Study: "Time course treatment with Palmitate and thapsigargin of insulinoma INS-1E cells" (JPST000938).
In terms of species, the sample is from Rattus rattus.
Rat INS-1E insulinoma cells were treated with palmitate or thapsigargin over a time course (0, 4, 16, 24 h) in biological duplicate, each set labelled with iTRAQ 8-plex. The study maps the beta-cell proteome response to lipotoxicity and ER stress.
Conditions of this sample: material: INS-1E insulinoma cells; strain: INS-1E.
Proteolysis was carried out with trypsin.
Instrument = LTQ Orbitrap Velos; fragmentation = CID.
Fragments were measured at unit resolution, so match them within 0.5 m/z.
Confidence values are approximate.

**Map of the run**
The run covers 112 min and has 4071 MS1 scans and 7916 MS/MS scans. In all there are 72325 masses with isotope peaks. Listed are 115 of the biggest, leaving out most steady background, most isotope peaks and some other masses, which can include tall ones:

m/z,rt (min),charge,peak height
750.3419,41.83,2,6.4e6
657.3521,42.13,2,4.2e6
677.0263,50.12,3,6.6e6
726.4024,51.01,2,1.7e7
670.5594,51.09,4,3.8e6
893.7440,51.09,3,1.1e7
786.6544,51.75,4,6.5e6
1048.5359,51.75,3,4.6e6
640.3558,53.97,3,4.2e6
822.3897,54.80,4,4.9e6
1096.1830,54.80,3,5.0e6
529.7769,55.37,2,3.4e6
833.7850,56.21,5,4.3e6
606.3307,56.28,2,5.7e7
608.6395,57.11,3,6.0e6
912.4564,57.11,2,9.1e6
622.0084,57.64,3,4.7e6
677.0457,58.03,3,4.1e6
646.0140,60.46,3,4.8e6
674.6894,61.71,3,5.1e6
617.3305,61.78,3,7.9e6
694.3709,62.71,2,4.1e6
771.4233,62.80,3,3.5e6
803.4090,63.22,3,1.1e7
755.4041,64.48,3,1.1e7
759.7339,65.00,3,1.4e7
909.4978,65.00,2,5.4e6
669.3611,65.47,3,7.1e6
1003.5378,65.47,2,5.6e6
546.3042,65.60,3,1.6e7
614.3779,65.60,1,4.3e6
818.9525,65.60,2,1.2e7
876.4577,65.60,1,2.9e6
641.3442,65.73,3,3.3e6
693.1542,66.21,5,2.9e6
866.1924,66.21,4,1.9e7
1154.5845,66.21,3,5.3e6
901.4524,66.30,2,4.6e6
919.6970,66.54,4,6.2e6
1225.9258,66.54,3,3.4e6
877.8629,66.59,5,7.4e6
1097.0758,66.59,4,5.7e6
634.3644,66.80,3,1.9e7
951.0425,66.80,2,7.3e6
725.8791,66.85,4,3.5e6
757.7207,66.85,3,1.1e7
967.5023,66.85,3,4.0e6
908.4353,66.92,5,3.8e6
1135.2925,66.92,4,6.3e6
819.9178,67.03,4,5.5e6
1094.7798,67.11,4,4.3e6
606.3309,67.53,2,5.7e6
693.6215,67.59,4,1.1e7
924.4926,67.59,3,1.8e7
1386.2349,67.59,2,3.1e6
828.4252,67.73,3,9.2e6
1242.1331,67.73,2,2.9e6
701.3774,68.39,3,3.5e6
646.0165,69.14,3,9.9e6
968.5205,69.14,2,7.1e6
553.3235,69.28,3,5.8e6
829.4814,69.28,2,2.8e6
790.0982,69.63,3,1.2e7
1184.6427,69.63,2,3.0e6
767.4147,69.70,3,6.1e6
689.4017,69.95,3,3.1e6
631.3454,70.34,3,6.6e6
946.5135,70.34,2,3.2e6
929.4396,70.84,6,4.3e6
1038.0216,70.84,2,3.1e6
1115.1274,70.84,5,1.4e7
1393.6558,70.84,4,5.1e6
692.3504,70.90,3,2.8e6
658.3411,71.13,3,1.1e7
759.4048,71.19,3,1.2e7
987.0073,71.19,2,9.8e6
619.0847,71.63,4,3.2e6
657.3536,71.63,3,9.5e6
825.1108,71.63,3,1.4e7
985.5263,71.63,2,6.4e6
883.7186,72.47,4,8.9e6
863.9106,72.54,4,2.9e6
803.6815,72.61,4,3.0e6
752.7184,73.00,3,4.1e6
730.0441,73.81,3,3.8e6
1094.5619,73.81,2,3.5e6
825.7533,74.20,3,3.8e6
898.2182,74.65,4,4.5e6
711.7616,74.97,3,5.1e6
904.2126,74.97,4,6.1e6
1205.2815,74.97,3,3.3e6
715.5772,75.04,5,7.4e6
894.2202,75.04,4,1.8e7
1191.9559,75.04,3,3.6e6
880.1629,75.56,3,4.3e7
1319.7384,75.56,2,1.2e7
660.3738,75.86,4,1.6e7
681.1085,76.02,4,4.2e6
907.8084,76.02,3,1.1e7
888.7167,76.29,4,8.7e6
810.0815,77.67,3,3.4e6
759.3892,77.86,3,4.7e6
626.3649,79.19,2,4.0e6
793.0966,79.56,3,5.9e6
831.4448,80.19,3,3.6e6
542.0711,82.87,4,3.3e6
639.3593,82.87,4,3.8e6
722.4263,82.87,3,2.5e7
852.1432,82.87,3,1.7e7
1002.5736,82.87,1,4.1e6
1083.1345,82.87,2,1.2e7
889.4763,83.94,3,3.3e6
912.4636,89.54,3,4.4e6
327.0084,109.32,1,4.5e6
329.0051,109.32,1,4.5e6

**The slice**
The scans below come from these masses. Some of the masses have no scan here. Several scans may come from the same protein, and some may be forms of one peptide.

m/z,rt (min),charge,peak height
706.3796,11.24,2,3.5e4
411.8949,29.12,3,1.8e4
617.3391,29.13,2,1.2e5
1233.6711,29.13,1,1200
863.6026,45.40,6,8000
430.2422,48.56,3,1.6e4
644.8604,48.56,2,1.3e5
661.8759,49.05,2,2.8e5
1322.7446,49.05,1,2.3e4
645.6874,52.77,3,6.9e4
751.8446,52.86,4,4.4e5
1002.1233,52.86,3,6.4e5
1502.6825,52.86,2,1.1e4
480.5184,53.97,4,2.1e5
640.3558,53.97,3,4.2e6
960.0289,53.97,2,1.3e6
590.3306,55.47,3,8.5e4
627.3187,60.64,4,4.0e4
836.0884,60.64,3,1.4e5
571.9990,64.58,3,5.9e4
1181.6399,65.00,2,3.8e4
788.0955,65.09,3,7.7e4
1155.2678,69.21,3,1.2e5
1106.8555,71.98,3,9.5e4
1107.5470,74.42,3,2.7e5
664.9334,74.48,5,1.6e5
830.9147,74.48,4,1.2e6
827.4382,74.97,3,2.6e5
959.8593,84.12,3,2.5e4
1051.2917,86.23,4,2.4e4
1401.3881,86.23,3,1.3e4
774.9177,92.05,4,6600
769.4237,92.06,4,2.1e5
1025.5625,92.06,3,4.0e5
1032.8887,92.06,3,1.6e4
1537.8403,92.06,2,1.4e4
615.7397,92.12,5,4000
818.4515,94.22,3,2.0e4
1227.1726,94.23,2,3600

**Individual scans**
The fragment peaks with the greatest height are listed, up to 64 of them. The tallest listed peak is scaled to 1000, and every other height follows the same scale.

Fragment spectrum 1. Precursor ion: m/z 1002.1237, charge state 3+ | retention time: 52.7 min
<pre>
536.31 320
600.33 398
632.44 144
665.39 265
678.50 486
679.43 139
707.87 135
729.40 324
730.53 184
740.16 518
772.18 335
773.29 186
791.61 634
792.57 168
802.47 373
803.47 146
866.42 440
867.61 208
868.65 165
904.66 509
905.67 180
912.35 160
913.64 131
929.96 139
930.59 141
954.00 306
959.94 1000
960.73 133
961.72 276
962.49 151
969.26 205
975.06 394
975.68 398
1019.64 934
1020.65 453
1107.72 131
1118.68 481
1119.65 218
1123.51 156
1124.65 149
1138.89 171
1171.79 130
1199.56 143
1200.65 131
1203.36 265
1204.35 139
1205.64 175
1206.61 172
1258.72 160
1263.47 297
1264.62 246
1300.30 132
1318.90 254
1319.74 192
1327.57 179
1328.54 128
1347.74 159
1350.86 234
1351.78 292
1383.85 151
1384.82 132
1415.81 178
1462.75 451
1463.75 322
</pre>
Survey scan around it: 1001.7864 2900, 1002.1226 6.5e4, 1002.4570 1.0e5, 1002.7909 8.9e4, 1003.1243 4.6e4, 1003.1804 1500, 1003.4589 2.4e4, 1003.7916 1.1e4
Putative peptide: [iTRAQ8plex]-TASNIIDVSAADSQGM[Oxidation]EQHEYM[Oxidation]DR
Certainty: 99%
From: Ragulator complex protein LAMTOR1 (Lamtor1, Q6P791, Rattus norvegicus)
Peak labels: 536.31 -> a3; 600.33 -> y4; 678.50 -> b4; 679.43 -> b4 isotope; 729.40 -> y5; 730.53 -> y5 isotope; 772.18 -> y12^2; 791.61 -> b5; 792.57 -> b5 isotope; 866.42 -> y6; 867.61 -> y6 isotope; 904.66 -> b6; 905.67 -> b6 isotope; 1019.64 -> b7; 1020.65 -> b7 isotope; 1107.72 -> y19^2; 1118.68 -> b8; 1119.65 -> b8 isotope; 1123.51 -> y8; 1138.89 -> b19^2; 1203.36 -> b20^2; 1205.64 -> b9; 1258.72 -> b10-H2O; 1300.30 -> y23^2; 1327.57 -> y10; 1328.54 -> y10 isotope; 1347.74 -> b11; 1415.81 -> b23^2; 1462.75 -> b12; 1463.75 -> b12 isotope

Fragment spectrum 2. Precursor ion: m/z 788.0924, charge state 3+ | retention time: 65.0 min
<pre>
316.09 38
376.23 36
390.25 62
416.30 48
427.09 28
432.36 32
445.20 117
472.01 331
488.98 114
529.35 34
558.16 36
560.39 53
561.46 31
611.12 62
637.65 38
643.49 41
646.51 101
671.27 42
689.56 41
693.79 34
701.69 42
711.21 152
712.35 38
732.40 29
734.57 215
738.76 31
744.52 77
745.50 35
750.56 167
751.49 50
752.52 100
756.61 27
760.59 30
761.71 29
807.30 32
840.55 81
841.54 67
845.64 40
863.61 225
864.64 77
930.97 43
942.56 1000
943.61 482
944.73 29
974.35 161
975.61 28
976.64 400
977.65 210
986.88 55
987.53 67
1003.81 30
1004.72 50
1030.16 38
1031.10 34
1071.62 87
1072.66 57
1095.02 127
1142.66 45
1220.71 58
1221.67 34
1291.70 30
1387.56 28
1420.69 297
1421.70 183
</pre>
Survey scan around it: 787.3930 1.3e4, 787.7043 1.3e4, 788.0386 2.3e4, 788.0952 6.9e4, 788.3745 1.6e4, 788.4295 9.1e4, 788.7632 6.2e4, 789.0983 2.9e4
Putative peptide: [iTRAQ8plex]-ASSSILIN[Deamidated]EAEPTTNIQIR
Certainty: 90%
From: NSFL1 cofactor p47 (Nsfl1c, O35987, Rattus norvegicus)
Peak labels: 376.23 -> b1; 416.30 -> y3; 472.01 -> y8^2; 488.98 -> b7^2; 529.35 -> y4; 643.49 -> y5; 646.51 -> b10^2; 711.21 -> b11^2; 732.40 -> b5-H2O; 744.52 -> y6; 745.50 -> y6 isotope; 863.61 -> b6 or y15^2; 942.56 -> y8; 943.61 -> y8 isotope; 974.35 -> b16^2; 976.64 -> b7; 977.65 -> b7 isotope; 1071.62 -> y9; 1072.66 -> y9 isotope; 1095.02 -> b18^2; 1142.66 -> y10; 1220.71 -> b9; 1221.67 -> b9 isotope; 1291.70 -> b10; 1420.69 -> b11; 1421.70 -> b11 isotope

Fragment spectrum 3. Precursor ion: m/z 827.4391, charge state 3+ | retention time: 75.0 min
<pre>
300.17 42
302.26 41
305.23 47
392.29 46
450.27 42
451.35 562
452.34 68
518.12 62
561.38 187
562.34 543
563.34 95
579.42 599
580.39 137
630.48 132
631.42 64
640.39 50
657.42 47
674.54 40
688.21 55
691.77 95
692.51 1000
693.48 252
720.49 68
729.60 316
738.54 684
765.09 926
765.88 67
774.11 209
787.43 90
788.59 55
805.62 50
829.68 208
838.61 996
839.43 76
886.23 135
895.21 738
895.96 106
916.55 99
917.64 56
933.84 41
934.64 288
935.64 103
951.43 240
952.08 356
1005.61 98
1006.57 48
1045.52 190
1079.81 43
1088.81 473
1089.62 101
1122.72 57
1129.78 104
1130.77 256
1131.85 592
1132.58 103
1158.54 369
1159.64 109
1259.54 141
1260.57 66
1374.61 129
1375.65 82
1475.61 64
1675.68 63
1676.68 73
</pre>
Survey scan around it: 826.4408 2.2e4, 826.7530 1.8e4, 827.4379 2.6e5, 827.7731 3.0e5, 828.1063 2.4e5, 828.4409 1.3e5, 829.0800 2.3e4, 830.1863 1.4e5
Putative peptide: [iTRAQ8plex]-STFM[Oxidation]EELTDTAEIIQK[iTRAQ8plex]
Certainty: 99%
From: DNA mismatch repair protein (Msh3, A0ABK0LER1, Rattus norvegicus)
Peak labels: 392.29 -> b1; 451.35 -> y1; 452.34 -> y1 isotope; 561.38 -> y2-H2O; 562.34 -> y2-NH3; 563.34 -> y2-NH3 isotope; 579.42 -> y2; 580.39 -> y2 isotope; 630.48 -> b8^2; 640.39 -> b3; 674.54 -> y3-H2O; 692.51 -> y3; 693.48 -> y3 isotope; 729.60 -> b10-H2O^2; 738.54 -> b10^2; 765.09 -> b11-H2O^2; 774.11 -> b11^2 or y11-H2O^2; 787.43 -> b4; 805.62 -> y4; 829.68 -> b12-H2O^2; 838.61 -> b12^2; 886.23 -> b13-H2O^2; 895.21 -> b13^2; 916.55 -> b5; 934.64 -> y5; 935.64 -> y5 isotope; 951.43 -> b14^2; 1005.61 -> y6; 1045.52 -> b6; 1158.54 -> b7; 1159.64 -> b7 isotope; 1259.54 -> b8; 1260.57 -> b8 isotope; 1374.61 -> b9; 1375.65 -> b9 isotope; 1475.61 -> b10; 1675.68 -> b12; 1676.68 -> b12 isotope

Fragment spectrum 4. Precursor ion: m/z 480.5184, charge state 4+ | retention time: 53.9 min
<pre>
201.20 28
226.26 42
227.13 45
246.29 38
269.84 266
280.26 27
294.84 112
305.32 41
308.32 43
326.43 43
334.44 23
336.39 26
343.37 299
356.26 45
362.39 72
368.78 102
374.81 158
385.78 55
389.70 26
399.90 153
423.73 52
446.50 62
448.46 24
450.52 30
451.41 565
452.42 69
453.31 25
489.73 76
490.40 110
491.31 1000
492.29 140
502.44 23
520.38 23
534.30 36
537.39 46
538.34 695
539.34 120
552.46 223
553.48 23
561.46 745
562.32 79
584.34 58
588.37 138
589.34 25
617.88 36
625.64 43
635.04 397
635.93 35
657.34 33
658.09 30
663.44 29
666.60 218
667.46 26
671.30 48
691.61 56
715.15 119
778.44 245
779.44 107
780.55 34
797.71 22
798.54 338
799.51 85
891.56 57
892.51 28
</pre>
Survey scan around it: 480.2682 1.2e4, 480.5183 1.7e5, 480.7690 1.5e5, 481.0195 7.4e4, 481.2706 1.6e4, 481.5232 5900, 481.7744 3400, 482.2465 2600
Putative peptide: [iTRAQ8plex]-GEPPLPEEDLSK[iTRAQ8plex]
Certainty: 99%
From: Eukaryotic translation initiation factor 3 subunit H (Eif3h, Q6P9U8, Rattus norvegicus)
Peak labels: 269.84 -> y2^2; 294.84 -> b3^2; 343.37 -> b4^2; 362.39 -> b1; 399.90 -> b5^2; 451.41 -> y1; 452.42 -> y1 isotope; 491.31 -> b2; 492.29 -> b2 isotope; 520.38 -> y2-H2O; 538.34 -> y2; 539.34 -> y2 isotope; 552.46 -> y7-H2O^2; 561.46 -> y7^2; 588.37 -> b3; 589.34 -> b3 isotope; 617.88 -> y8^2; 635.04 -> b9^2; 666.60 -> y9^2; 715.15 -> y10^2; 798.54 -> b5; 799.51 -> b5 isotope

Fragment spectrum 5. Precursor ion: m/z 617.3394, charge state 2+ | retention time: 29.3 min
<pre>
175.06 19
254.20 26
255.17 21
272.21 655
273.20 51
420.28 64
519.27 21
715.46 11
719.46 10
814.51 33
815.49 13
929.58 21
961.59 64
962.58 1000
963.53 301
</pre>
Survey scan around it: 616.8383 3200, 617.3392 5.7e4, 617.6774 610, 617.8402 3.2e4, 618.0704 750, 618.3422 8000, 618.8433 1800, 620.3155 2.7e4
Putative peptide: [iTRAQ8plex]-DVSLQDPR
Certainty: 99%
From: Mitogen-activated protein kinase kinase kinase kinase (Map4k2, A6HZG5, Rattus norvegicus)
Peak labels: 175.06 -> y1; 254.20 -> y2-H2O; 272.21 -> y2; 420.28 -> b1; 519.27 -> b2; 715.46 -> y6; 719.46 -> b4; 814.51 -> y7; 815.49 -> y7 isotope; 962.58 -> b6; 963.53 -> b6 isotope

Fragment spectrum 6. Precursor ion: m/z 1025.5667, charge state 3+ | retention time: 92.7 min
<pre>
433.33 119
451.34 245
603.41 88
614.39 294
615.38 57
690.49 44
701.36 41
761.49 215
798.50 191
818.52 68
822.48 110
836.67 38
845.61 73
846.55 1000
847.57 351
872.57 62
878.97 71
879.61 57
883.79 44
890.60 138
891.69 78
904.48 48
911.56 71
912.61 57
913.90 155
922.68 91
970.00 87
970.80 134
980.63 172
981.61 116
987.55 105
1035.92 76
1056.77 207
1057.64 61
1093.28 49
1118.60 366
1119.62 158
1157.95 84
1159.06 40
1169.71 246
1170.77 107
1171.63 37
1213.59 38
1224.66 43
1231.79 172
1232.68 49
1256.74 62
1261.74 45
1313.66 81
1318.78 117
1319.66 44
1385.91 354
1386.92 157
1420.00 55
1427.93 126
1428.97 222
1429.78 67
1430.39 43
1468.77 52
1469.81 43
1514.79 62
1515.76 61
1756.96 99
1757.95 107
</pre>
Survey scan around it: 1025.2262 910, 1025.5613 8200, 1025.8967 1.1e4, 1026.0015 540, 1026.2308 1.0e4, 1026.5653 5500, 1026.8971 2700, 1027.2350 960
Putative peptide: [iTRAQ8plex]-QGLSGVPILSEEELSLLDEFYK[iTRAQ8plex]
Certainty: 99%
From: Caprin-1 (Caprin1, Q5M9G3, Rattus norvegicus)
Peak labels: 433.33 -> b1; 451.34 -> y1; 603.41 -> b3; 614.39 -> y2; 615.38 -> y2 isotope; 690.49 -> b4; 761.49 -> y3; 818.52 -> a6; 822.48 -> b13^2; 836.67 -> y11-H2O^2; 845.61 -> y11^2; 846.55 -> b6; 847.57 -> b6 isotope; 872.57 -> y4-H2O; 878.97 -> b14^2; 890.60 -> y4; 891.69 -> y4 isotope; 922.68 -> b15^2; 970.00 -> b16-H2O^2; 987.55 -> y5-H2O; 1035.92 -> b17^2; 1056.77 -> b8; 1093.28 -> b18^2; 1118.60 -> y6; 1119.62 -> y6 isotope; 1157.95 -> b19^2; 1169.71 -> b9; 1170.77 -> b9 isotope; 1231.79 -> y7; 1232.68 -> y7 isotope; 1256.74 -> b10; 1318.78 -> y8; 1319.66 -> y8 isotope; 1385.91 -> b11; 1386.92 -> b11 isotope; 1514.79 -> b12; 1515.76 -> b12 isotope; 1756.96 -> b14; 1757.95 -> b14 isotope

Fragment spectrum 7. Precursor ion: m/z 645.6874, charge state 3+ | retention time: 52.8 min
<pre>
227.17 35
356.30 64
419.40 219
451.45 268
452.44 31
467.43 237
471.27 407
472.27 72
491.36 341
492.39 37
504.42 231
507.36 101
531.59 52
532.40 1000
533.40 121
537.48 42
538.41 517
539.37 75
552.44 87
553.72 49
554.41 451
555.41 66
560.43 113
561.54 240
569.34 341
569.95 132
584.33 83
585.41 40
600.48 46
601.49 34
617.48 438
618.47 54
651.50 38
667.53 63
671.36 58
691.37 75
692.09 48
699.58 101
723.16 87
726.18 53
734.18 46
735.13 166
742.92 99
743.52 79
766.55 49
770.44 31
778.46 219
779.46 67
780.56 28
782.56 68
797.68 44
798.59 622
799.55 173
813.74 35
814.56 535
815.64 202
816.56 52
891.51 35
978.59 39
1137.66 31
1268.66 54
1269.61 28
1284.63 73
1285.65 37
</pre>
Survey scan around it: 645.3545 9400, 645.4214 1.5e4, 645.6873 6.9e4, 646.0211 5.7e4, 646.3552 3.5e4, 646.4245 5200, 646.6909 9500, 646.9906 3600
Compared with scan 4, the neutral mass is about 16.00 Da heavier. The peaks in common include scan 4's b2, b5, y1 and y2. Moved by the same mass, divided by the ion's charge: scan 4's y7^2 to 569.34, y10^2 to 723.16.
Putative peptide: [iTRAQ8plex]-GEPPLP[Oxidation]EEDLSK[iTRAQ8plex]
Certainty: 55%
Next best: [iTRAQ8plex]-GEPP[Oxidation]LPEEDLSK[iTRAQ8plex] (5%); [iTRAQ8plex]-GEP[Oxidation]PLPEEDLSK[iTRAQ8plex] (5%)
Same sequence; the site is what is uncertain.
From: Eukaryotic translation initiation factor 3 subunit H (Eif3h, Q6P9U8, Rattus norvegicus), if the peptide is right
Peak labels for the leading candidate: 451.45 -> y1; 452.44 -> y1 isotope; 491.36 -> b2; 492.39 -> b2 isotope; 538.41 -> y2; 539.37 -> y2 isotope; 560.43 -> a3 or y7-H2O^2; 569.34 -> y7^2; 651.50 -> y3; 667.53 -> b4-H2O; 699.58 -> b10^2; 723.16 -> y10^2; 742.92 -> b11^2; 766.55 -> y4; 778.46 -> y11-H2O^2; 798.59 -> b5; 799.55 -> b5 isotope; 1137.66 -> y7; 1284.63 -> b9; 1285.65 -> b9 isotope

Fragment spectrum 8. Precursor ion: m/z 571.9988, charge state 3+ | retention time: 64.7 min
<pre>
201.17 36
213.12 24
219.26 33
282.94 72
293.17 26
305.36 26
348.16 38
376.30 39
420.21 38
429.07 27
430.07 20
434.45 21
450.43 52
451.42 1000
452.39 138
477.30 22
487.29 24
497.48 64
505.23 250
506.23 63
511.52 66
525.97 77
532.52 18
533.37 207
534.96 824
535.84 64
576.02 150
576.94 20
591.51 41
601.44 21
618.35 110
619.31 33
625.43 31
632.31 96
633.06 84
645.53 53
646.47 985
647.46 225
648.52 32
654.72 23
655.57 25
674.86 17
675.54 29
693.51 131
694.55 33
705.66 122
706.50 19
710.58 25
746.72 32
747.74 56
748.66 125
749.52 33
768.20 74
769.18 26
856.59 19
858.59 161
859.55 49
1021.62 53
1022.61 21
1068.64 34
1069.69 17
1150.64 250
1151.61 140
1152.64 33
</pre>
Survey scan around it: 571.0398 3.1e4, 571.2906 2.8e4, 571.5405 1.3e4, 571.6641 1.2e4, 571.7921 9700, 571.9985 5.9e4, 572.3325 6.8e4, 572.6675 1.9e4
Putative peptide: [iTRAQ8plex]-DILPDYELK[iTRAQ8plex]
Certainty: 99%
From: Gamma-aminobutyric acid type B receptor subunit 1 (Gabbr1, Q9Z0U4, Rattus norvegicus)
Peak labels: 451.42 -> y1; 452.39 -> y1 isotope; 511.52 -> b6^2; 533.37 -> b2; 534.96 -> y6^2; 576.02 -> b7^2; 591.51 -> y7^2; 618.35 -> a3; 632.31 -> b8^2; 646.47 -> b3; 647.46 -> b3 isotope; 675.54 -> y3-H2O; 693.51 -> y3; 694.55 -> y3 isotope; 856.59 -> y4; 858.59 -> b5; 859.55 -> b5 isotope; 1021.62 -> b6; 1022.61 -> b6 isotope; 1068.64 -> y6; 1069.69 -> y6 isotope; 1150.64 -> b7; 1151.61 -> b7 isotope

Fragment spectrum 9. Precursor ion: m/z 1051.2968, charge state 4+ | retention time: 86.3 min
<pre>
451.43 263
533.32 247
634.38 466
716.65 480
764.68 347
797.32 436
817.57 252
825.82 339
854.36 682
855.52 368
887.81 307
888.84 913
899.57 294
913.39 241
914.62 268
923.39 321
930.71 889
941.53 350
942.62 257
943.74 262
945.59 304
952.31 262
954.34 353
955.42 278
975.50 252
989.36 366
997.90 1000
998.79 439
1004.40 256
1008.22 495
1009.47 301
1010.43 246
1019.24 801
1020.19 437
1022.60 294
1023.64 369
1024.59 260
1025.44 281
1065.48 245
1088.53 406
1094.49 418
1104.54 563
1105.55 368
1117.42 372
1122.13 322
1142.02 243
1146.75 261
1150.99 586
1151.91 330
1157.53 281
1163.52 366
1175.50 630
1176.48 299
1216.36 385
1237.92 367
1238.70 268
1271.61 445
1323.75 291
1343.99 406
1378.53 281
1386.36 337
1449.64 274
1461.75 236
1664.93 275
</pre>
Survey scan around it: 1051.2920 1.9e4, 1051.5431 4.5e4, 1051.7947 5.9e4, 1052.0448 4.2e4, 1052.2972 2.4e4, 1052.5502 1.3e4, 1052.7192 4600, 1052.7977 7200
Putative peptide: [iTRAQ8plex]-ALTQVLSQANTGGVQSTLLLNNEGSLLAYSGYGDTDAR
Certainty: 90%
From: Late endosomal/lysosomal adaptor, MAPK and MTOR activator 2 (Lamtor2, A0A8I6ALB3, Rattus norvegicus)
Peak labels: 634.38 -> y6; 797.32 -> y7; 817.57 -> b5; 854.36 -> y8; 855.52 -> y8 isotope; 930.71 -> b6; 941.53 -> y9; 942.62 -> y9 isotope; 1065.48 -> y20^2; 1094.49 -> b19^2; 1104.54 -> y10; 1105.55 -> y10 isotope; 1150.99 -> b20^2; 1157.53 -> y11-H2O; 1175.50 -> y11; 1176.48 -> y11 isotope; 1386.36 -> y27^2

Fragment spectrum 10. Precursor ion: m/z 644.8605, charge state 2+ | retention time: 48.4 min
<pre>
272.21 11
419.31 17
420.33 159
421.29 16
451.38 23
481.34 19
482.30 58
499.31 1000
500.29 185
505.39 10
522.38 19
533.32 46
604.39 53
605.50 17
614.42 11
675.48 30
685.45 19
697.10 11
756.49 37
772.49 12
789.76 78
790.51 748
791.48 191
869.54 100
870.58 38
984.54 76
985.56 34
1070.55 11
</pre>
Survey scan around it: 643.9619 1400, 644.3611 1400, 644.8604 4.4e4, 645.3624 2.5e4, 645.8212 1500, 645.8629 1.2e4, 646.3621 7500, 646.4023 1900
Putative peptide: [iTRAQ8plex]-DLAADPLNR
Certainty: 99%
From: Armadillo repeat-containing protein 1 (Armc1, A0A9K3Y717, Rattus norvegicus)
Peak labels: 420.33 -> b1; 421.29 -> b1 isotope; 482.30 -> y4-NH3; 499.31 -> y4; 500.29 -> y4 isotope; 505.39 -> a2; 533.32 -> b2; 604.39 -> b3; 605.50 -> b3 isotope; 675.48 -> b4; 756.49 -> y7; 772.49 -> b5-H2O; 790.51 -> b5; 791.48 -> b5 isotope; 869.54 -> y8; 870.58 -> y8 isotope

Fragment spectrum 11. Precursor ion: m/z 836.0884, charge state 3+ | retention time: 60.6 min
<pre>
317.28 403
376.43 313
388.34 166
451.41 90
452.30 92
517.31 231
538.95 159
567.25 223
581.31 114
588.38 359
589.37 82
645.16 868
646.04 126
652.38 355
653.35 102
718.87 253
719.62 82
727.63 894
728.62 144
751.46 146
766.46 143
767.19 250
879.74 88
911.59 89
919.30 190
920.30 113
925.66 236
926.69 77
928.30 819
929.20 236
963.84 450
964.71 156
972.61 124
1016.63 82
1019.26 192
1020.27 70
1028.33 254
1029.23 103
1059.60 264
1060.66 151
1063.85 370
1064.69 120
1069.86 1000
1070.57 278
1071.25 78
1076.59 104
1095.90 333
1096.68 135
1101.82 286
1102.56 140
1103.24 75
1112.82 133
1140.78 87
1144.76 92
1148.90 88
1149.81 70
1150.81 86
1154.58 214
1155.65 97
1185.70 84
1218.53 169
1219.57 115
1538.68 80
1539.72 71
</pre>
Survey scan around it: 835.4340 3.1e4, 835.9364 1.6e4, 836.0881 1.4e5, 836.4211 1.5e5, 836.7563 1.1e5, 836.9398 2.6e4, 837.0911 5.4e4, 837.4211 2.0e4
Putative peptide: [iTRAQ8plex]-M[Oxidation]EAPPEGADLVPLDRYDAAR
Certainty: 99%
From: Calmodulin-regulated spectrin-associated protein 1 (Camsap1, D3Z8E6, Rattus norvegicus)
Peak labels: 317.28 -> y3; 376.43 -> y6^2; 452.30 -> b1; 538.95 -> y9^2; 581.31 -> b2; 588.38 -> y10^2; 645.16 -> y11^2; 652.38 -> b3; 653.35 -> b3 isotope; 751.46 -> y6; 766.46 -> y14^2; 879.74 -> y16^2; 928.30 -> y17^2; 963.84 -> y18^2; 1019.26 -> y19-H2O^2; 1028.33 -> y19^2; 1059.60 -> y9-NH3; 1060.66 -> y9-NH3 isotope; 1076.59 -> y9; 1095.90 -> b17^2; 1218.53 -> b9; 1219.57 -> b9 isotope

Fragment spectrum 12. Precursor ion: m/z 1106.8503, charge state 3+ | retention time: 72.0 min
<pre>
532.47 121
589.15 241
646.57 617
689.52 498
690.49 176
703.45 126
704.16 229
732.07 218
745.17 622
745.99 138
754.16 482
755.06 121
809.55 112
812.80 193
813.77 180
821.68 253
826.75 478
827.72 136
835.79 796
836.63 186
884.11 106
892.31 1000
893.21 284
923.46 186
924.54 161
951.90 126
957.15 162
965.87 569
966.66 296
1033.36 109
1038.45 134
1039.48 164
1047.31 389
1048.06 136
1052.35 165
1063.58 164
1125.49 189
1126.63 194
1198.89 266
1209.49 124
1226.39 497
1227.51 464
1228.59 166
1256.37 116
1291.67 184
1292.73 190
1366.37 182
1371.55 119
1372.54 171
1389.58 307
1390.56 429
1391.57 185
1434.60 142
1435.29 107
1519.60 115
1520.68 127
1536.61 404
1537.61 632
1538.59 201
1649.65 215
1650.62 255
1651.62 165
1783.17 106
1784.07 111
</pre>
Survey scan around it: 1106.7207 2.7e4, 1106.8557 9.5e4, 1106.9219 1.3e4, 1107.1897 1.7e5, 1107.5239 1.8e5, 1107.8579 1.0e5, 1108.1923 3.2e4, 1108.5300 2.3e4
Putative peptide: [iTRAQ8plex]-RLDSTGELDNTYIFYTSDNGYHTGQF
Certainty: 99%
From: N-acetylglucosamine-6-sulfatase (Gns, Q32KJ5, Rattus norvegicus)
Peak labels: 532.47 -> b7^2; 589.15 -> y5; 646.57 -> b9^2; 689.52 -> b3; 690.49 -> b3 isotope; 703.45 -> b10^2; 754.16 -> b11^2; 809.55 -> y7; 835.79 -> b12^2; 892.31 -> b13^2; 923.46 -> y8; 965.87 -> b14^2; 1038.45 -> y9; 1047.31 -> b15^2; 1063.58 -> b7; 1125.49 -> y10; 1198.89 -> b18^2; 1209.49 -> y11-NH3; 1226.39 -> y11; 1227.51 -> y11 isotope; 1291.67 -> b9; 1371.55 -> y12-H2O; 1372.54 -> y12-NH3; 1389.58 -> y12; 1434.60 -> b22^2; 1519.60 -> y13-NH3; 1520.68 -> y13-NH3 isotope; 1536.61 -> y13; 1649.65 -> y14; 1650.62 -> y14 isotope

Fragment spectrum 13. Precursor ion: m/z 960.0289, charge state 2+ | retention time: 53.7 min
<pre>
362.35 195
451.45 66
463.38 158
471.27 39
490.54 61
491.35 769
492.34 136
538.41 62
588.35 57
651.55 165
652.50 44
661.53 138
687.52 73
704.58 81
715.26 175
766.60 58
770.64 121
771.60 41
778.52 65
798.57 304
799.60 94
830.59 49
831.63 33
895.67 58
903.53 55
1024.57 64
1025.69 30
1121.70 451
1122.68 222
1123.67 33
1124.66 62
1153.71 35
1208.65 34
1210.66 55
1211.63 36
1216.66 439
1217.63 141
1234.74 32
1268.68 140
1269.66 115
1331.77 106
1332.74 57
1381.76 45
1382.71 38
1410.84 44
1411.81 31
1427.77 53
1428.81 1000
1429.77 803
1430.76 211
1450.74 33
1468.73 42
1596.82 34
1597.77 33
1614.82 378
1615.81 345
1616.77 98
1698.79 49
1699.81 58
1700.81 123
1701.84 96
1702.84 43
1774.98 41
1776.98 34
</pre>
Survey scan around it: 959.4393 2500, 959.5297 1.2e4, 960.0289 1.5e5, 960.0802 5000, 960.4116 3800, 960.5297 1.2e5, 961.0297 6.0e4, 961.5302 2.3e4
Same neutral mass as scan 4, in a different charge state and at about the same time. Shared peaks include that scan's b1, b2, b3, b5, y1, y2 and y10^2.
Putative peptide: [iTRAQ8plex]-GEPPLPEEDLSK[iTRAQ8plex]
Certainty: 99%
From: Eukaryotic translation initiation factor 3 subunit H (Eif3h, Q6P9U8, Rattus norvegicus)
Peak labels: 362.35 -> b1; 451.45 -> y1; 463.38 -> a2; 491.35 -> b2; 492.34 -> b2 isotope; 538.41 -> y2; 588.35 -> b3; 651.55 -> y3; 652.50 -> y3 isotope; 715.26 -> y10^2; 766.60 -> y4; 770.64 -> a5 or y11-H2O^2; 798.57 -> b5; 799.60 -> b5 isotope; 1121.70 -> y7; 1122.68 -> y7 isotope; 1153.71 -> b8; 1234.74 -> y8; 1268.68 -> b9; 1269.66 -> b9 isotope; 1331.77 -> y9; 1332.74 -> y9 isotope; 1381.76 -> b10; 1382.71 -> b10 isotope; 1410.84 -> y10-H2O; 1428.81 -> y10; 1429.77 -> y10 isotope; 1450.74 -> b11-H2O; 1468.73 -> b11

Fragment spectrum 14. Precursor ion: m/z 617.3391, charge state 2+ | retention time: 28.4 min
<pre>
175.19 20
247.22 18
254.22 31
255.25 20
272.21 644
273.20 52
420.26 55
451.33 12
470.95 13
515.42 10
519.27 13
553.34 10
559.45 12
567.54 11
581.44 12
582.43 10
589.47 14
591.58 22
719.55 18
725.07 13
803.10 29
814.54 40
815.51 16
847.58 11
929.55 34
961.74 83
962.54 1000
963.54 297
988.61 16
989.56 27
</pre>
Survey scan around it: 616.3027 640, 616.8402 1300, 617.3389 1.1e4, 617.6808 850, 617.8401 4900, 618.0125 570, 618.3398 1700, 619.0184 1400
Same precursor as scan 5. Shared peaks include scan 5's b1, b6, y1, y2 and y7.
Putative peptide: [iTRAQ8plex]-DVSLQDPR
Certainty: 99%
From: Mitogen-activated protein kinase kinase kinase kinase (Map4k2, A6HZG5, Rattus norvegicus)
Peak labels: 175.19 -> y1; 254.22 -> y2-H2O; 272.21 -> y2; 420.26 -> b1; 814.54 -> y7; 815.51 -> y7 isotope; 962.54 -> b6; 963.54 -> b6 isotope

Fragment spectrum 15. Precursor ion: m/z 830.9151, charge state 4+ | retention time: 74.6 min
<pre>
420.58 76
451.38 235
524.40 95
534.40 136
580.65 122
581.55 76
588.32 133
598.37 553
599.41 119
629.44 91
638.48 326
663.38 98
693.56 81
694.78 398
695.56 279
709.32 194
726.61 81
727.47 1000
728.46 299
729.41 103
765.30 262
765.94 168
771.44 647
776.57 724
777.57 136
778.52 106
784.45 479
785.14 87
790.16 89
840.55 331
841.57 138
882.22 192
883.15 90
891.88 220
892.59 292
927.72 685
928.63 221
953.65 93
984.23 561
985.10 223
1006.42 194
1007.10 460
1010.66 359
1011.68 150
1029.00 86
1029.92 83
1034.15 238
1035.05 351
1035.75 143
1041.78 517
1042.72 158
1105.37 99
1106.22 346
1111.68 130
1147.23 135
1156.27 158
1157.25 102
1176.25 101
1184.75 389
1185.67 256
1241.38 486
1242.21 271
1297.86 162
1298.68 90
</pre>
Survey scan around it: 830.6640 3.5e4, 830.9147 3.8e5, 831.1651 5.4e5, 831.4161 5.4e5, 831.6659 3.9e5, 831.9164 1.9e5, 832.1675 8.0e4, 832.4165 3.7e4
Putative peptide: [iTRAQ8plex]-TATN[Deamidated]GHC[Carbamidomethyl]IDIYAC[Carbamidomethyl]ALDQTGLLEM[Oxidation]K[iTRAQ8plex]
Certainty: 90%
From: Protein transport protein SEC23 (Sec23b, A0A8I5ZKS5, Rattus norvegicus)
Peak labels: 420.58 -> y4^2; 451.38 -> y1; 524.40 -> b7^2; 598.37 -> y2; 599.41 -> y2 isotope; 638.48 -> b9^2; 693.56 -> b4; 727.47 -> y3; 728.46 -> y3 isotope; 776.57 -> b11^2; 840.55 -> y4; 841.57 -> y4 isotope; 891.88 -> b13^2; 927.72 -> b14^2; 953.65 -> y5; 984.23 -> b15^2; 1010.66 -> y6; 1011.68 -> y6 isotope; 1041.78 -> b16^2; 1111.68 -> y7; 1147.23 -> b18-H2O^2; 1156.27 -> b18^2; 1184.75 -> b19^2; 1241.38 -> b20^2; 1297.86 -> b21^2

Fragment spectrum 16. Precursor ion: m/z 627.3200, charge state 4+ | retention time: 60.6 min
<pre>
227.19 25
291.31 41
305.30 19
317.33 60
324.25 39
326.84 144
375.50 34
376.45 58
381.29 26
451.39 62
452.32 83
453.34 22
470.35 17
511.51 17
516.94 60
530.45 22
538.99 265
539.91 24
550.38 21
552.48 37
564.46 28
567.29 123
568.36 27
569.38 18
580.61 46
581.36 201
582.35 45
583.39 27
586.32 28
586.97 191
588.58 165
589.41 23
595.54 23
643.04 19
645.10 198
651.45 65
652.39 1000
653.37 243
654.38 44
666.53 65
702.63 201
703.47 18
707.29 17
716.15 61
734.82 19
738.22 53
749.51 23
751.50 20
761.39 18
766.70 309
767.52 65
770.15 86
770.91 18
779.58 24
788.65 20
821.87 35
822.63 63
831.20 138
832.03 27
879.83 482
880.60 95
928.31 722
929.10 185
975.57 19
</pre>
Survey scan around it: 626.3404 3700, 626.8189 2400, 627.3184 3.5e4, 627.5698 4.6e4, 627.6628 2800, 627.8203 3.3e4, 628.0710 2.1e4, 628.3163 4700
Same neutral mass as scan 11, in a different charge state and at about the same time. Recurring here: scan 11's b3, y3, y9^2, y10^2, y11^2, y14^2, y16^2 and y17^2.
Putative peptide: [iTRAQ8plex]-M[Oxidation]EAPPEGADLVPLDRYDAAR
Certainty: 99%
From: Calmodulin-regulated spectrin-associated protein 1 (Camsap1, D3Z8E6, Rattus norvegicus)
Peak labels: 317.33 -> y3; 326.84 -> b3^2; 452.32 -> b1; 453.34 -> b1 isotope; 538.99 -> y9^2; 581.36 -> b2; 582.35 -> b2 isotope; 586.97 -> y16^3; 588.58 -> y10^2; 645.10 -> y11^2; 652.39 -> b3; 653.37 -> b3 isotope; 666.53 -> b10^2; 702.63 -> y12^2; 716.15 -> b11^2; 738.22 -> y13^2; 749.51 -> b4; 766.70 -> y14^2; 831.20 -> y15^2; 879.83 -> y16^2; 928.31 -> y17^2; 975.57 -> b6

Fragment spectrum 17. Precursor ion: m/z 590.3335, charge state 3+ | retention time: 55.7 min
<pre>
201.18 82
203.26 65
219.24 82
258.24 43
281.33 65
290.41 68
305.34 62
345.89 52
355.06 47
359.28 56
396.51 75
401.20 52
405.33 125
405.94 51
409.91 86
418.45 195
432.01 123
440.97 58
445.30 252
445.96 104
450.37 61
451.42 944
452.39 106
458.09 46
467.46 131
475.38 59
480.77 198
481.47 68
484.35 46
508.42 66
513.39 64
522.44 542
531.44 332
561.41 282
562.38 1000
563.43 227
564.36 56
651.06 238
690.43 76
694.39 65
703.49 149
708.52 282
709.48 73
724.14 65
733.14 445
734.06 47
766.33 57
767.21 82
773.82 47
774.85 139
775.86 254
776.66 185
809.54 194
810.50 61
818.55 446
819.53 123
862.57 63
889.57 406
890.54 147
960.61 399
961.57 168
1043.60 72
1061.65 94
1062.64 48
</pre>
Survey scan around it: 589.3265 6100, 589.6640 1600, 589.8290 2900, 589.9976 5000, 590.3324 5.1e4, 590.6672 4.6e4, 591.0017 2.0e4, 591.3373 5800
Putative peptide: [iTRAQ8plex]-LGDIDAATEQK[iTRAQ8plex]
Certainty: 99%
From: Oxysterol-binding protein (Osbpl10, F1LWM8, Rattus norvegicus)
Peak labels: 290.41 -> y2^2; 405.33 -> y4^2; 409.91 -> b5^2; 418.45 -> b1; 432.01 -> y5-H2O^2; 440.97 -> y5^2; 445.30 -> b6^2; 451.42 -> y1; 452.39 -> y1 isotope; 467.46 -> y6-H2O^2; 475.38 -> b2; 480.77 -> b7^2; 522.44 -> b8-H2O^2; 531.44 -> b8^2; 561.41 -> y2-H2O; 562.38 -> a3; 651.06 -> b10-H2O^2; 690.43 -> y3-H2O; 703.49 -> b4; 708.52 -> y3; 709.48 -> y3 isotope; 809.54 -> y4; 810.50 -> y4 isotope; 818.55 -> b5; 819.53 -> b5 isotope; 862.57 -> y5-H2O; 889.57 -> b6; 890.54 -> b6 isotope; 960.61 -> b7; 961.57 -> b7 isotope; 1043.60 -> b8-H2O; 1061.65 -> b8; 1062.64 -> b8 isotope

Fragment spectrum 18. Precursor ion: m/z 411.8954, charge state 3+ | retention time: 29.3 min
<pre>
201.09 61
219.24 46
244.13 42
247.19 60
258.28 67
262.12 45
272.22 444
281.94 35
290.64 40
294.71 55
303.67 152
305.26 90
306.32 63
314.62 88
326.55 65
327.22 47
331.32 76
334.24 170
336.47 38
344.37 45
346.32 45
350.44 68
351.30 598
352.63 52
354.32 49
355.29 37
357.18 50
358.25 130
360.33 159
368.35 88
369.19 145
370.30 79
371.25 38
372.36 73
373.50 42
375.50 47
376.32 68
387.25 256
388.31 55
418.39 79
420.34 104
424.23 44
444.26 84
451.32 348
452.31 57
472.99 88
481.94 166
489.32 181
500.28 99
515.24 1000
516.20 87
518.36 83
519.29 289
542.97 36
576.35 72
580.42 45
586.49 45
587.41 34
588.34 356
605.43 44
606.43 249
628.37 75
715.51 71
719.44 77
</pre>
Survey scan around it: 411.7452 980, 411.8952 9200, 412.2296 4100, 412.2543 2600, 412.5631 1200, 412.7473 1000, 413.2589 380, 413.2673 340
The same neutral mass as scan 5, at another charge and at about the same time. Recurring here: scan 5's b1, b2, b4, y2 and y6.
Putative peptide: [iTRAQ8plex]-DVSLQDPR
Certainty: 99%
From: Mitogen-activated protein kinase kinase kinase kinase (Map4k2, A6HZG5, Rattus norvegicus)
Peak labels: 272.22 -> y2; 314.62 -> y5^2; 351.30 -> b4-H2O^2; 358.25 -> y6^2; 360.33 -> b4^2; 369.19 -> y3-H2O; 387.25 -> y3; 388.31 -> y3 isotope; 420.34 -> b1; 472.99 -> b6-H2O^2; 481.94 -> b6^2; 515.24 -> y4; 516.20 -> y4 isotope; 519.29 -> b2; 588.34 -> b3-H2O; 606.43 -> b3; 628.37 -> y5; 715.51 -> y6; 719.44 -> b4

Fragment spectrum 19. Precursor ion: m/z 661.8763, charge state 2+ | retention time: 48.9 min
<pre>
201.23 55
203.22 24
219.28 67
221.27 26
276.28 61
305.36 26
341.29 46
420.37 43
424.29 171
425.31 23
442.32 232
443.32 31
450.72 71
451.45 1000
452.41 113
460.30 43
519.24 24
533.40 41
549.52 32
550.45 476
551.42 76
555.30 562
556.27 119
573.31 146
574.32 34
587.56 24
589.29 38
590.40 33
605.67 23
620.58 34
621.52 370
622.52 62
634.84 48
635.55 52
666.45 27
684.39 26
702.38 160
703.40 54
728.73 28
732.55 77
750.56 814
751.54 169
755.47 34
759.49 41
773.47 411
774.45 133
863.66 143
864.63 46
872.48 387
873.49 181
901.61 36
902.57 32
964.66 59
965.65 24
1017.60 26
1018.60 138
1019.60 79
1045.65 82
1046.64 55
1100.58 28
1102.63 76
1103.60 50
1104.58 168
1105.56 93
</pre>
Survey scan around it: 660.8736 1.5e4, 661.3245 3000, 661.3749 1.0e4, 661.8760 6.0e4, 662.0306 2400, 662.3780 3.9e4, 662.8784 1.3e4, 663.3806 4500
Putative peptide: [Acetyl]-AGSTTIEAVK[iTRAQ8plex]
Certainty: 99%
From: Tropomyosin alpha-3 chain (Tpm3, Q63610, Rattus norvegicus)
Peak labels: 341.29 -> b4-H2O; 442.32 -> b5-H2O; 443.32 -> b5-H2O isotope; 451.45 -> y1; 452.41 -> y1 isotope; 460.30 -> b5; 550.45 -> y2; 551.42 -> y2 isotope; 555.30 -> b6-H2O; 556.27 -> b6-H2O isotope; 573.31 -> b6; 574.32 -> b6 isotope; 621.52 -> y3; 622.52 -> y3 isotope; 684.39 -> b7-H2O; 702.38 -> b7; 703.40 -> b7 isotope; 732.55 -> y4-H2O; 750.56 -> y4; 751.54 -> y4 isotope; 755.47 -> b8-H2O; 773.47 -> b8; 774.45 -> b8 isotope; 863.66 -> y5; 864.63 -> y5 isotope; 872.48 -> b9; 873.49 -> b9 isotope; 964.66 -> y6; 965.65 -> y6 isotope

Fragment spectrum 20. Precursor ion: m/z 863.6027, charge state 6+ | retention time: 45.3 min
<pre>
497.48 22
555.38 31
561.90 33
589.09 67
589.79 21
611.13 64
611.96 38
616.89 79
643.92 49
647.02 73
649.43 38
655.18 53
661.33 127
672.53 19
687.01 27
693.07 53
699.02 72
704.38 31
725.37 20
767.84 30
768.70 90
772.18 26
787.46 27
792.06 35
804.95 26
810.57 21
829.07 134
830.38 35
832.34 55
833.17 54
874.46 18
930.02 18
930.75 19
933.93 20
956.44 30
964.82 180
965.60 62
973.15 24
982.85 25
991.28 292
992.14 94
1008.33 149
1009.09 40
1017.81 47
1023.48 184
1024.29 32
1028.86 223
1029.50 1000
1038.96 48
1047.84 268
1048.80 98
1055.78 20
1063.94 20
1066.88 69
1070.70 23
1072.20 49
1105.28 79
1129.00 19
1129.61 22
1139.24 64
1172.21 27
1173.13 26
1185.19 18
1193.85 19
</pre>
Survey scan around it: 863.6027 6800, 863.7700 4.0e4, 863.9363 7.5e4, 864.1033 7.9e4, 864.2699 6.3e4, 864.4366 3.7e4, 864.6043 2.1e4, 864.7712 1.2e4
Putative peptide: [iTRAQ8plex]-K[iTRAQ8plex]LC[Carbamidomethyl]SFC[Carbamidomethyl]EGLVHDEHLQHQGWAAIMANLEDC[Carbamidomethyl]STSYQK[iTRAQ8plex] selected as M+1
Certainty: 35%
Next best: [iTRAQ8plex]-WIHC[Carbamidomethyl]FEGVTAIIFC[Carbamidomethyl]VELSGYDLK[iTRAQ8plex]LYEDNQTSRM[Oxidation]AESLR selected as M+1 (10%); [iTRAQ8plex]-K[iTRAQ8plex]LC[Carbamidomethyl]SFC[Carbamidomethyl]EGLVHDEHLQHQGWAAIMAN[Deamidated]LEDC[Carbamidomethyl]STSYQK[iTRAQ8plex] (5%)
From: RB1-inducible coiled-coil protein 1 (Rb1cc1, D3ZHK4, Rattus norvegicus), if the peptide is right
Peak labels for the leading candidate: 1047.84 -> b21^3

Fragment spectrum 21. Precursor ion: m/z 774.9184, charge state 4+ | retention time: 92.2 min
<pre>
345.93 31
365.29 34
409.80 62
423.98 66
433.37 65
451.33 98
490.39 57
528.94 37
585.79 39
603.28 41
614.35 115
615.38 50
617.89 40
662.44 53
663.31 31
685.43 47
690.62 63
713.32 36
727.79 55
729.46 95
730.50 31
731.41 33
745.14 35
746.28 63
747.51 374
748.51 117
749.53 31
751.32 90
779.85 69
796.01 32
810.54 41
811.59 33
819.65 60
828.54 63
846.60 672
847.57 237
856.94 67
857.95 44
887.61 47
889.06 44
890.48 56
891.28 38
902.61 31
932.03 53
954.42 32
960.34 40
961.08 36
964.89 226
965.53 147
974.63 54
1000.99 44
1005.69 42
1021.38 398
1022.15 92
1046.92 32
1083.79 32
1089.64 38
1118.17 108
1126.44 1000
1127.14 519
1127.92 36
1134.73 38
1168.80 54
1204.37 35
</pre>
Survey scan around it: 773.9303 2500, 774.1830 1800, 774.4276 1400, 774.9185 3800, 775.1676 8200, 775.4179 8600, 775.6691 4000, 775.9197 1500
Against scan 6, the neutral mass is about 21.97 Da heavier. Recurring here: that scan's b4, b6, y1, y2 and y4. Shifted by that mass, divided by the ion's charge: scan 6's b19^2 to 1168.80.
Putative peptide: [iTRAQ8plex]-QGLSGVPILSEEELSLLDEFYK[iTRAQ8plex] with a sodium ion in place of a proton (+21.982 Da); the site is not settled
Certainty: 90%
From: Caprin-1 (Caprin1, Q5M9G3, Rattus norvegicus)
Peak labels: 451.33 -> y1; 490.39 -> b2; 614.35 -> y2; 615.38 -> y2 isotope; 690.62 -> b4; 729.46 -> b5-H2O; 747.51 -> b5; 748.51 -> b5 isotope; 828.54 -> b6-H2O; 846.60 -> b6; 847.57 -> b6 isotope; 890.48 -> y4; 964.89 -> y13^2; 1005.69 -> y5; 1021.38 -> y14^2; 1126.44 -> y16^2; 1168.80 -> b19^2; 1204.37 -> y18^2

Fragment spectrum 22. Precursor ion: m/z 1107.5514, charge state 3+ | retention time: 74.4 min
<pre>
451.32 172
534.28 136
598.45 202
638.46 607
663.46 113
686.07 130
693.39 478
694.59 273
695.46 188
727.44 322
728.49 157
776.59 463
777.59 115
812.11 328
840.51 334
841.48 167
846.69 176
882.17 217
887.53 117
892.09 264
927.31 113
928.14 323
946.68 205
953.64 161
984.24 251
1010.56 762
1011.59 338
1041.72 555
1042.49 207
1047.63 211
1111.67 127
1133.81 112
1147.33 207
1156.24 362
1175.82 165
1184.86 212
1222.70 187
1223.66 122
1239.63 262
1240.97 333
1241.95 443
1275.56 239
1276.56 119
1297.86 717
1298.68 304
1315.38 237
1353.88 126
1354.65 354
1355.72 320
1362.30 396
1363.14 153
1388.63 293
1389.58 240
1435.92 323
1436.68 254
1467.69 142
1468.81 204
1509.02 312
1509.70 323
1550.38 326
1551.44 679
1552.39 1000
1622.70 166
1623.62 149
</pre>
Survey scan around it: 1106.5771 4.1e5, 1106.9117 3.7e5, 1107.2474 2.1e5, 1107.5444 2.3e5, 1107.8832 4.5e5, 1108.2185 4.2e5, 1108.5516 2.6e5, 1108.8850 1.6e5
The same neutral mass as scan 15, in a different charge state and at about the same time. The peaks in common include that scan's b21^2, y1, y2, y3, y4, y5, y6 and y7.
Putative peptide: [iTRAQ8plex]-TATN[Deamidated]GHC[Carbamidomethyl]IDIYAC[Carbamidomethyl]ALDQTGLLEM[Oxidation]K[iTRAQ8plex]
Certainty: 95%
From: Protein transport protein SEC23 (Sec23b, A0A8I5ZKS5, Rattus norvegicus)
Peak labels: 451.32 -> y1; 598.45 -> y2; 638.46 -> b9^2; 693.39 -> b4; 727.44 -> y3; 728.49 -> y3 isotope; 776.59 -> b11^2; 812.11 -> b12^2; 840.51 -> y4; 841.48 -> y4 isotope; 887.53 -> b6; 892.09 -> b13^2; 927.31 -> b14^2; 953.64 -> y5; 984.24 -> b15^2; 1010.56 -> y6; 1011.59 -> y6 isotope; 1041.72 -> b16^2; 1111.67 -> y7; 1156.24 -> b18^2; 1184.86 -> b19^2; 1222.70 -> y8-NH3; 1223.66 -> y8-NH3 isotope; 1239.63 -> y8; 1240.97 -> b20^2; 1275.56 -> b9; 1276.56 -> b9 isotope; 1297.86 -> b21^2; 1354.65 -> y9; 1355.72 -> y9 isotope; 1362.30 -> b22^2; 1388.63 -> b10; 1389.58 -> b10 isotope; 1435.92 -> b23^2; 1467.69 -> y10; 1622.70 -> b12; 1623.62 -> b12 isotope

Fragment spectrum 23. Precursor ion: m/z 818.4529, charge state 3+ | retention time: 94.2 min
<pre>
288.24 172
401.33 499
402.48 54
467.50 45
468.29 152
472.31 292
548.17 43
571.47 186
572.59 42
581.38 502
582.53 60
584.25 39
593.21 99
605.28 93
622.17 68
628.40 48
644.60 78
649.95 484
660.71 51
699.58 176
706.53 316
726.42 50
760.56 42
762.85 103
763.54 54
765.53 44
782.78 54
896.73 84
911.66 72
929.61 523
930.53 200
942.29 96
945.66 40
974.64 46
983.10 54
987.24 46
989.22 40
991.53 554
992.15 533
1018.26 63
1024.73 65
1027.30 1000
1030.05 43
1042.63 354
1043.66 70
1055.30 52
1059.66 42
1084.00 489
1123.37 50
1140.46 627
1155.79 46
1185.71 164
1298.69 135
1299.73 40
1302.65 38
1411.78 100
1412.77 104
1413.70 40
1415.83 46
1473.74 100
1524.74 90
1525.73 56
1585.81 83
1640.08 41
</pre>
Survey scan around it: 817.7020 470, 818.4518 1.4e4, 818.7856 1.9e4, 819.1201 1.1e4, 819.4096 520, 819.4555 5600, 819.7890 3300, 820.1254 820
Putative peptide: [iTRAQ8plex]-YIPAFC[Carbamidomethyl]ELLLDDQVALLR
Certainty: 99%
From: Hepatocyte nuclear factor 4-alpha (Hnf4a, P22449, Rattus norvegicus)
Peak labels: 288.24 -> y2; 401.33 -> y3; 402.48 -> y3 isotope; 468.29 -> b1; 472.31 -> y4; 571.47 -> y5; 572.59 -> y5 isotope; 581.38 -> b2; 582.53 -> b2 isotope; 649.95 -> b8^2; 699.58 -> y6 or y12^2; 706.53 -> b9^2; 762.85 -> b10^2; 896.73 -> b5; 929.61 -> y8; 930.53 -> y8 isotope; 942.29 -> b13^2; 991.53 -> b14^2; 1018.26 -> b15-H2O^2; 1027.30 -> b15^2; 1042.63 -> y9; 1043.66 -> y9 isotope; 1084.00 -> b16^2; 1140.46 -> b17^2; 1155.79 -> y10; 1185.71 -> b7; 1298.69 -> b8; 1299.73 -> b8 isotope; 1411.78 -> b9; 1412.77 -> b9 isotope; 1524.74 -> b10; 1525.73 -> b10 isotope

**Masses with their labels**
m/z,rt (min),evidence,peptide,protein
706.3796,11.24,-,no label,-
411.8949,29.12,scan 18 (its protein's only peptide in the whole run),[iTRAQ8plex]-DVSLQDPR,Map4k2 (rests on one peptide)
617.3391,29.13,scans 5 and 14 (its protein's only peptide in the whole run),[iTRAQ8plex]-DVSLQDPR,Map4k2 (rests on one peptide)
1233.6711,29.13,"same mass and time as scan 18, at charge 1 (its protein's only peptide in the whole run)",[iTRAQ8plex]-DVSLQDPR,Map4k2 (rests on one peptide)
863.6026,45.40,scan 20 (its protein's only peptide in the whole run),[iTRAQ8plex]-K[iTRAQ8plex]LC[Carbamidomethyl]SFC[Carbamidomethyl]EGLVHDEHLQHQGWAAIMANLEDC[Carbamidomethyl]STSYQK[iTRAQ8plex] selected as M+1 (only a guess),"Rb1cc1, if the peptide is right (rests on one peptide)"
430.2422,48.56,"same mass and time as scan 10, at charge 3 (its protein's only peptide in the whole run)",[iTRAQ8plex]-DLAADPLNR,Armc1 (rests on one peptide)
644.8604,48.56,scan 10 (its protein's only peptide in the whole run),[iTRAQ8plex]-DLAADPLNR,Armc1 (rests on one peptide)
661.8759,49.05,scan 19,[Acetyl]-AGSTTIEAVK[iTRAQ8plex],Tpm3
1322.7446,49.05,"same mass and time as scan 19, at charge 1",[Acetyl]-AGSTTIEAVK[iTRAQ8plex],Tpm3
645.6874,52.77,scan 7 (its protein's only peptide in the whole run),[iTRAQ8plex]-GEPPLP[Oxidation]EEDLSK[iTRAQ8plex] (uncertain),"Eif3h, if the peptide is right (rests on one peptide)"
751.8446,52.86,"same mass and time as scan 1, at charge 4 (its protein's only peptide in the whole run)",[iTRAQ8plex]-TASNIIDVSAADSQGM[Oxidation]EQHEYM[Oxidation]DR,Lamtor1 (rests on one peptide)
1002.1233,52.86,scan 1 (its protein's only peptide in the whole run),[iTRAQ8plex]-TASNIIDVSAADSQGM[Oxidation]EQHEYM[Oxidation]DR,Lamtor1 (rests on one peptide)
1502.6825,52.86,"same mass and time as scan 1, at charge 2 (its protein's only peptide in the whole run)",[iTRAQ8plex]-TASNIIDVSAADSQGM[Oxidation]EQHEYM[Oxidation]DR,Lamtor1 (rests on one peptide)
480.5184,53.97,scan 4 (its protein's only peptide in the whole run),[iTRAQ8plex]-GEPPLPEEDLSK[iTRAQ8plex],Eif3h (rests on one peptide)
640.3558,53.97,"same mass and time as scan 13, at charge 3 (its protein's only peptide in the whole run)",[iTRAQ8plex]-GEPPLPEEDLSK[iTRAQ8plex],Eif3h (rests on one peptide)
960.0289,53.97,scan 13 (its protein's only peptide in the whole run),[iTRAQ8plex]-GEPPLPEEDLSK[iTRAQ8plex],Eif3h (rests on one peptide)
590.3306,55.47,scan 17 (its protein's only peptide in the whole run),[iTRAQ8plex]-LGDIDAATEQK[iTRAQ8plex],Osbpl10 (rests on one peptide)
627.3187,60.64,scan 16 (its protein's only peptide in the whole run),[iTRAQ8plex]-M[Oxidation]EAPPEGADLVPLDRYDAAR,Camsap1 (rests on one peptide)
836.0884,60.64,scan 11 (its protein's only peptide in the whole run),[iTRAQ8plex]-M[Oxidation]EAPPEGADLVPLDRYDAAR,Camsap1 (rests on one peptide)
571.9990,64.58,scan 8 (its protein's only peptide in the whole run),[iTRAQ8plex]-DILPDYELK[iTRAQ8plex],Gabbr1 (rests on one peptide)
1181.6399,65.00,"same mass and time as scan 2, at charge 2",[iTRAQ8plex]-ASSSILIN[Deamidated]EAEPTTNIQIR,Nsfl1c
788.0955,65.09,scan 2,[iTRAQ8plex]-ASSSILIN[Deamidated]EAEPTTNIQIR,Nsfl1c
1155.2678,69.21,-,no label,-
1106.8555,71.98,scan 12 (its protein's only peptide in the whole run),[iTRAQ8plex]-RLDSTGELDNTYIFYTSDNGYHTGQF,Gns (rests on one peptide)
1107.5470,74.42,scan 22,[iTRAQ8plex]-TATN[Deamidated]GHC[Carbamidomethyl]IDIYAC[Carbamidomethyl]ALDQTGLLEM[Oxidation]K[iTRAQ8plex],Sec23b
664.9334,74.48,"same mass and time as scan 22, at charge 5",[iTRAQ8plex]-TATN[Deamidated]GHC[Carbamidomethyl]IDIYAC[Carbamidomethyl]ALDQTGLLEM[Oxidation]K[iTRAQ8plex],Sec23b
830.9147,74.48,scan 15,[iTRAQ8plex]-TATN[Deamidated]GHC[Carbamidomethyl]IDIYAC[Carbamidomethyl]ALDQTGLLEM[Oxidation]K[iTRAQ8plex],Sec23b
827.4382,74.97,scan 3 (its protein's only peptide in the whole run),[iTRAQ8plex]-STFM[Oxidation]EELTDTAEIIQK[iTRAQ8plex],Msh3 (rests on one peptide)
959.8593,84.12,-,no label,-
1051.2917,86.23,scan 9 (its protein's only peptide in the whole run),[iTRAQ8plex]-ALTQVLSQANTGGVQSTLLLNNEGSLLAYSGYGDTDAR,Lamtor2 (rests on one peptide)
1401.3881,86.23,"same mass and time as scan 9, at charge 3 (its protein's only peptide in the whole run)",[iTRAQ8plex]-ALTQVLSQANTGGVQSTLLLNNEGSLLAYSGYGDTDAR,Lamtor2 (rests on one peptide)
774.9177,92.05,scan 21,"[iTRAQ8plex]-QGLSGVPILSEEELSLLDEFYK[iTRAQ8plex] plus a sodium ion in place of a proton (+21.982 Da), site not determined",Caprin1
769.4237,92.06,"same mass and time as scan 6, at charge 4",[iTRAQ8plex]-QGLSGVPILSEEELSLLDEFYK[iTRAQ8plex],Caprin1
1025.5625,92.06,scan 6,[iTRAQ8plex]-QGLSGVPILSEEELSLLDEFYK[iTRAQ8plex],Caprin1
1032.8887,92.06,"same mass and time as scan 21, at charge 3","[iTRAQ8plex]-QGLSGVPILSEEELSLLDEFYK[iTRAQ8plex], carrying a sodium ion in place of a proton (+21.982 Da) at an undetermined site",Caprin1
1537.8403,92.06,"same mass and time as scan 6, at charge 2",[iTRAQ8plex]-QGLSGVPILSEEELSLLDEFYK[iTRAQ8plex],Caprin1
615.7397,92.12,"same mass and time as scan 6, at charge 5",[iTRAQ8plex]-QGLSGVPILSEEELSLLDEFYK[iTRAQ8plex],Caprin1
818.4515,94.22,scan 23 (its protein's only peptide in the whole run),[iTRAQ8plex]-YIPAFC[Carbamidomethyl]ELLLDDQVALLR,Hnf4a (rests on one peptide)
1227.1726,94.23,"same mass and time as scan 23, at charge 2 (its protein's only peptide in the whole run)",[iTRAQ8plex]-YIPAFC[Carbamidomethyl]ELLLDDQVALLR,Hnf4a (rests on one peptide)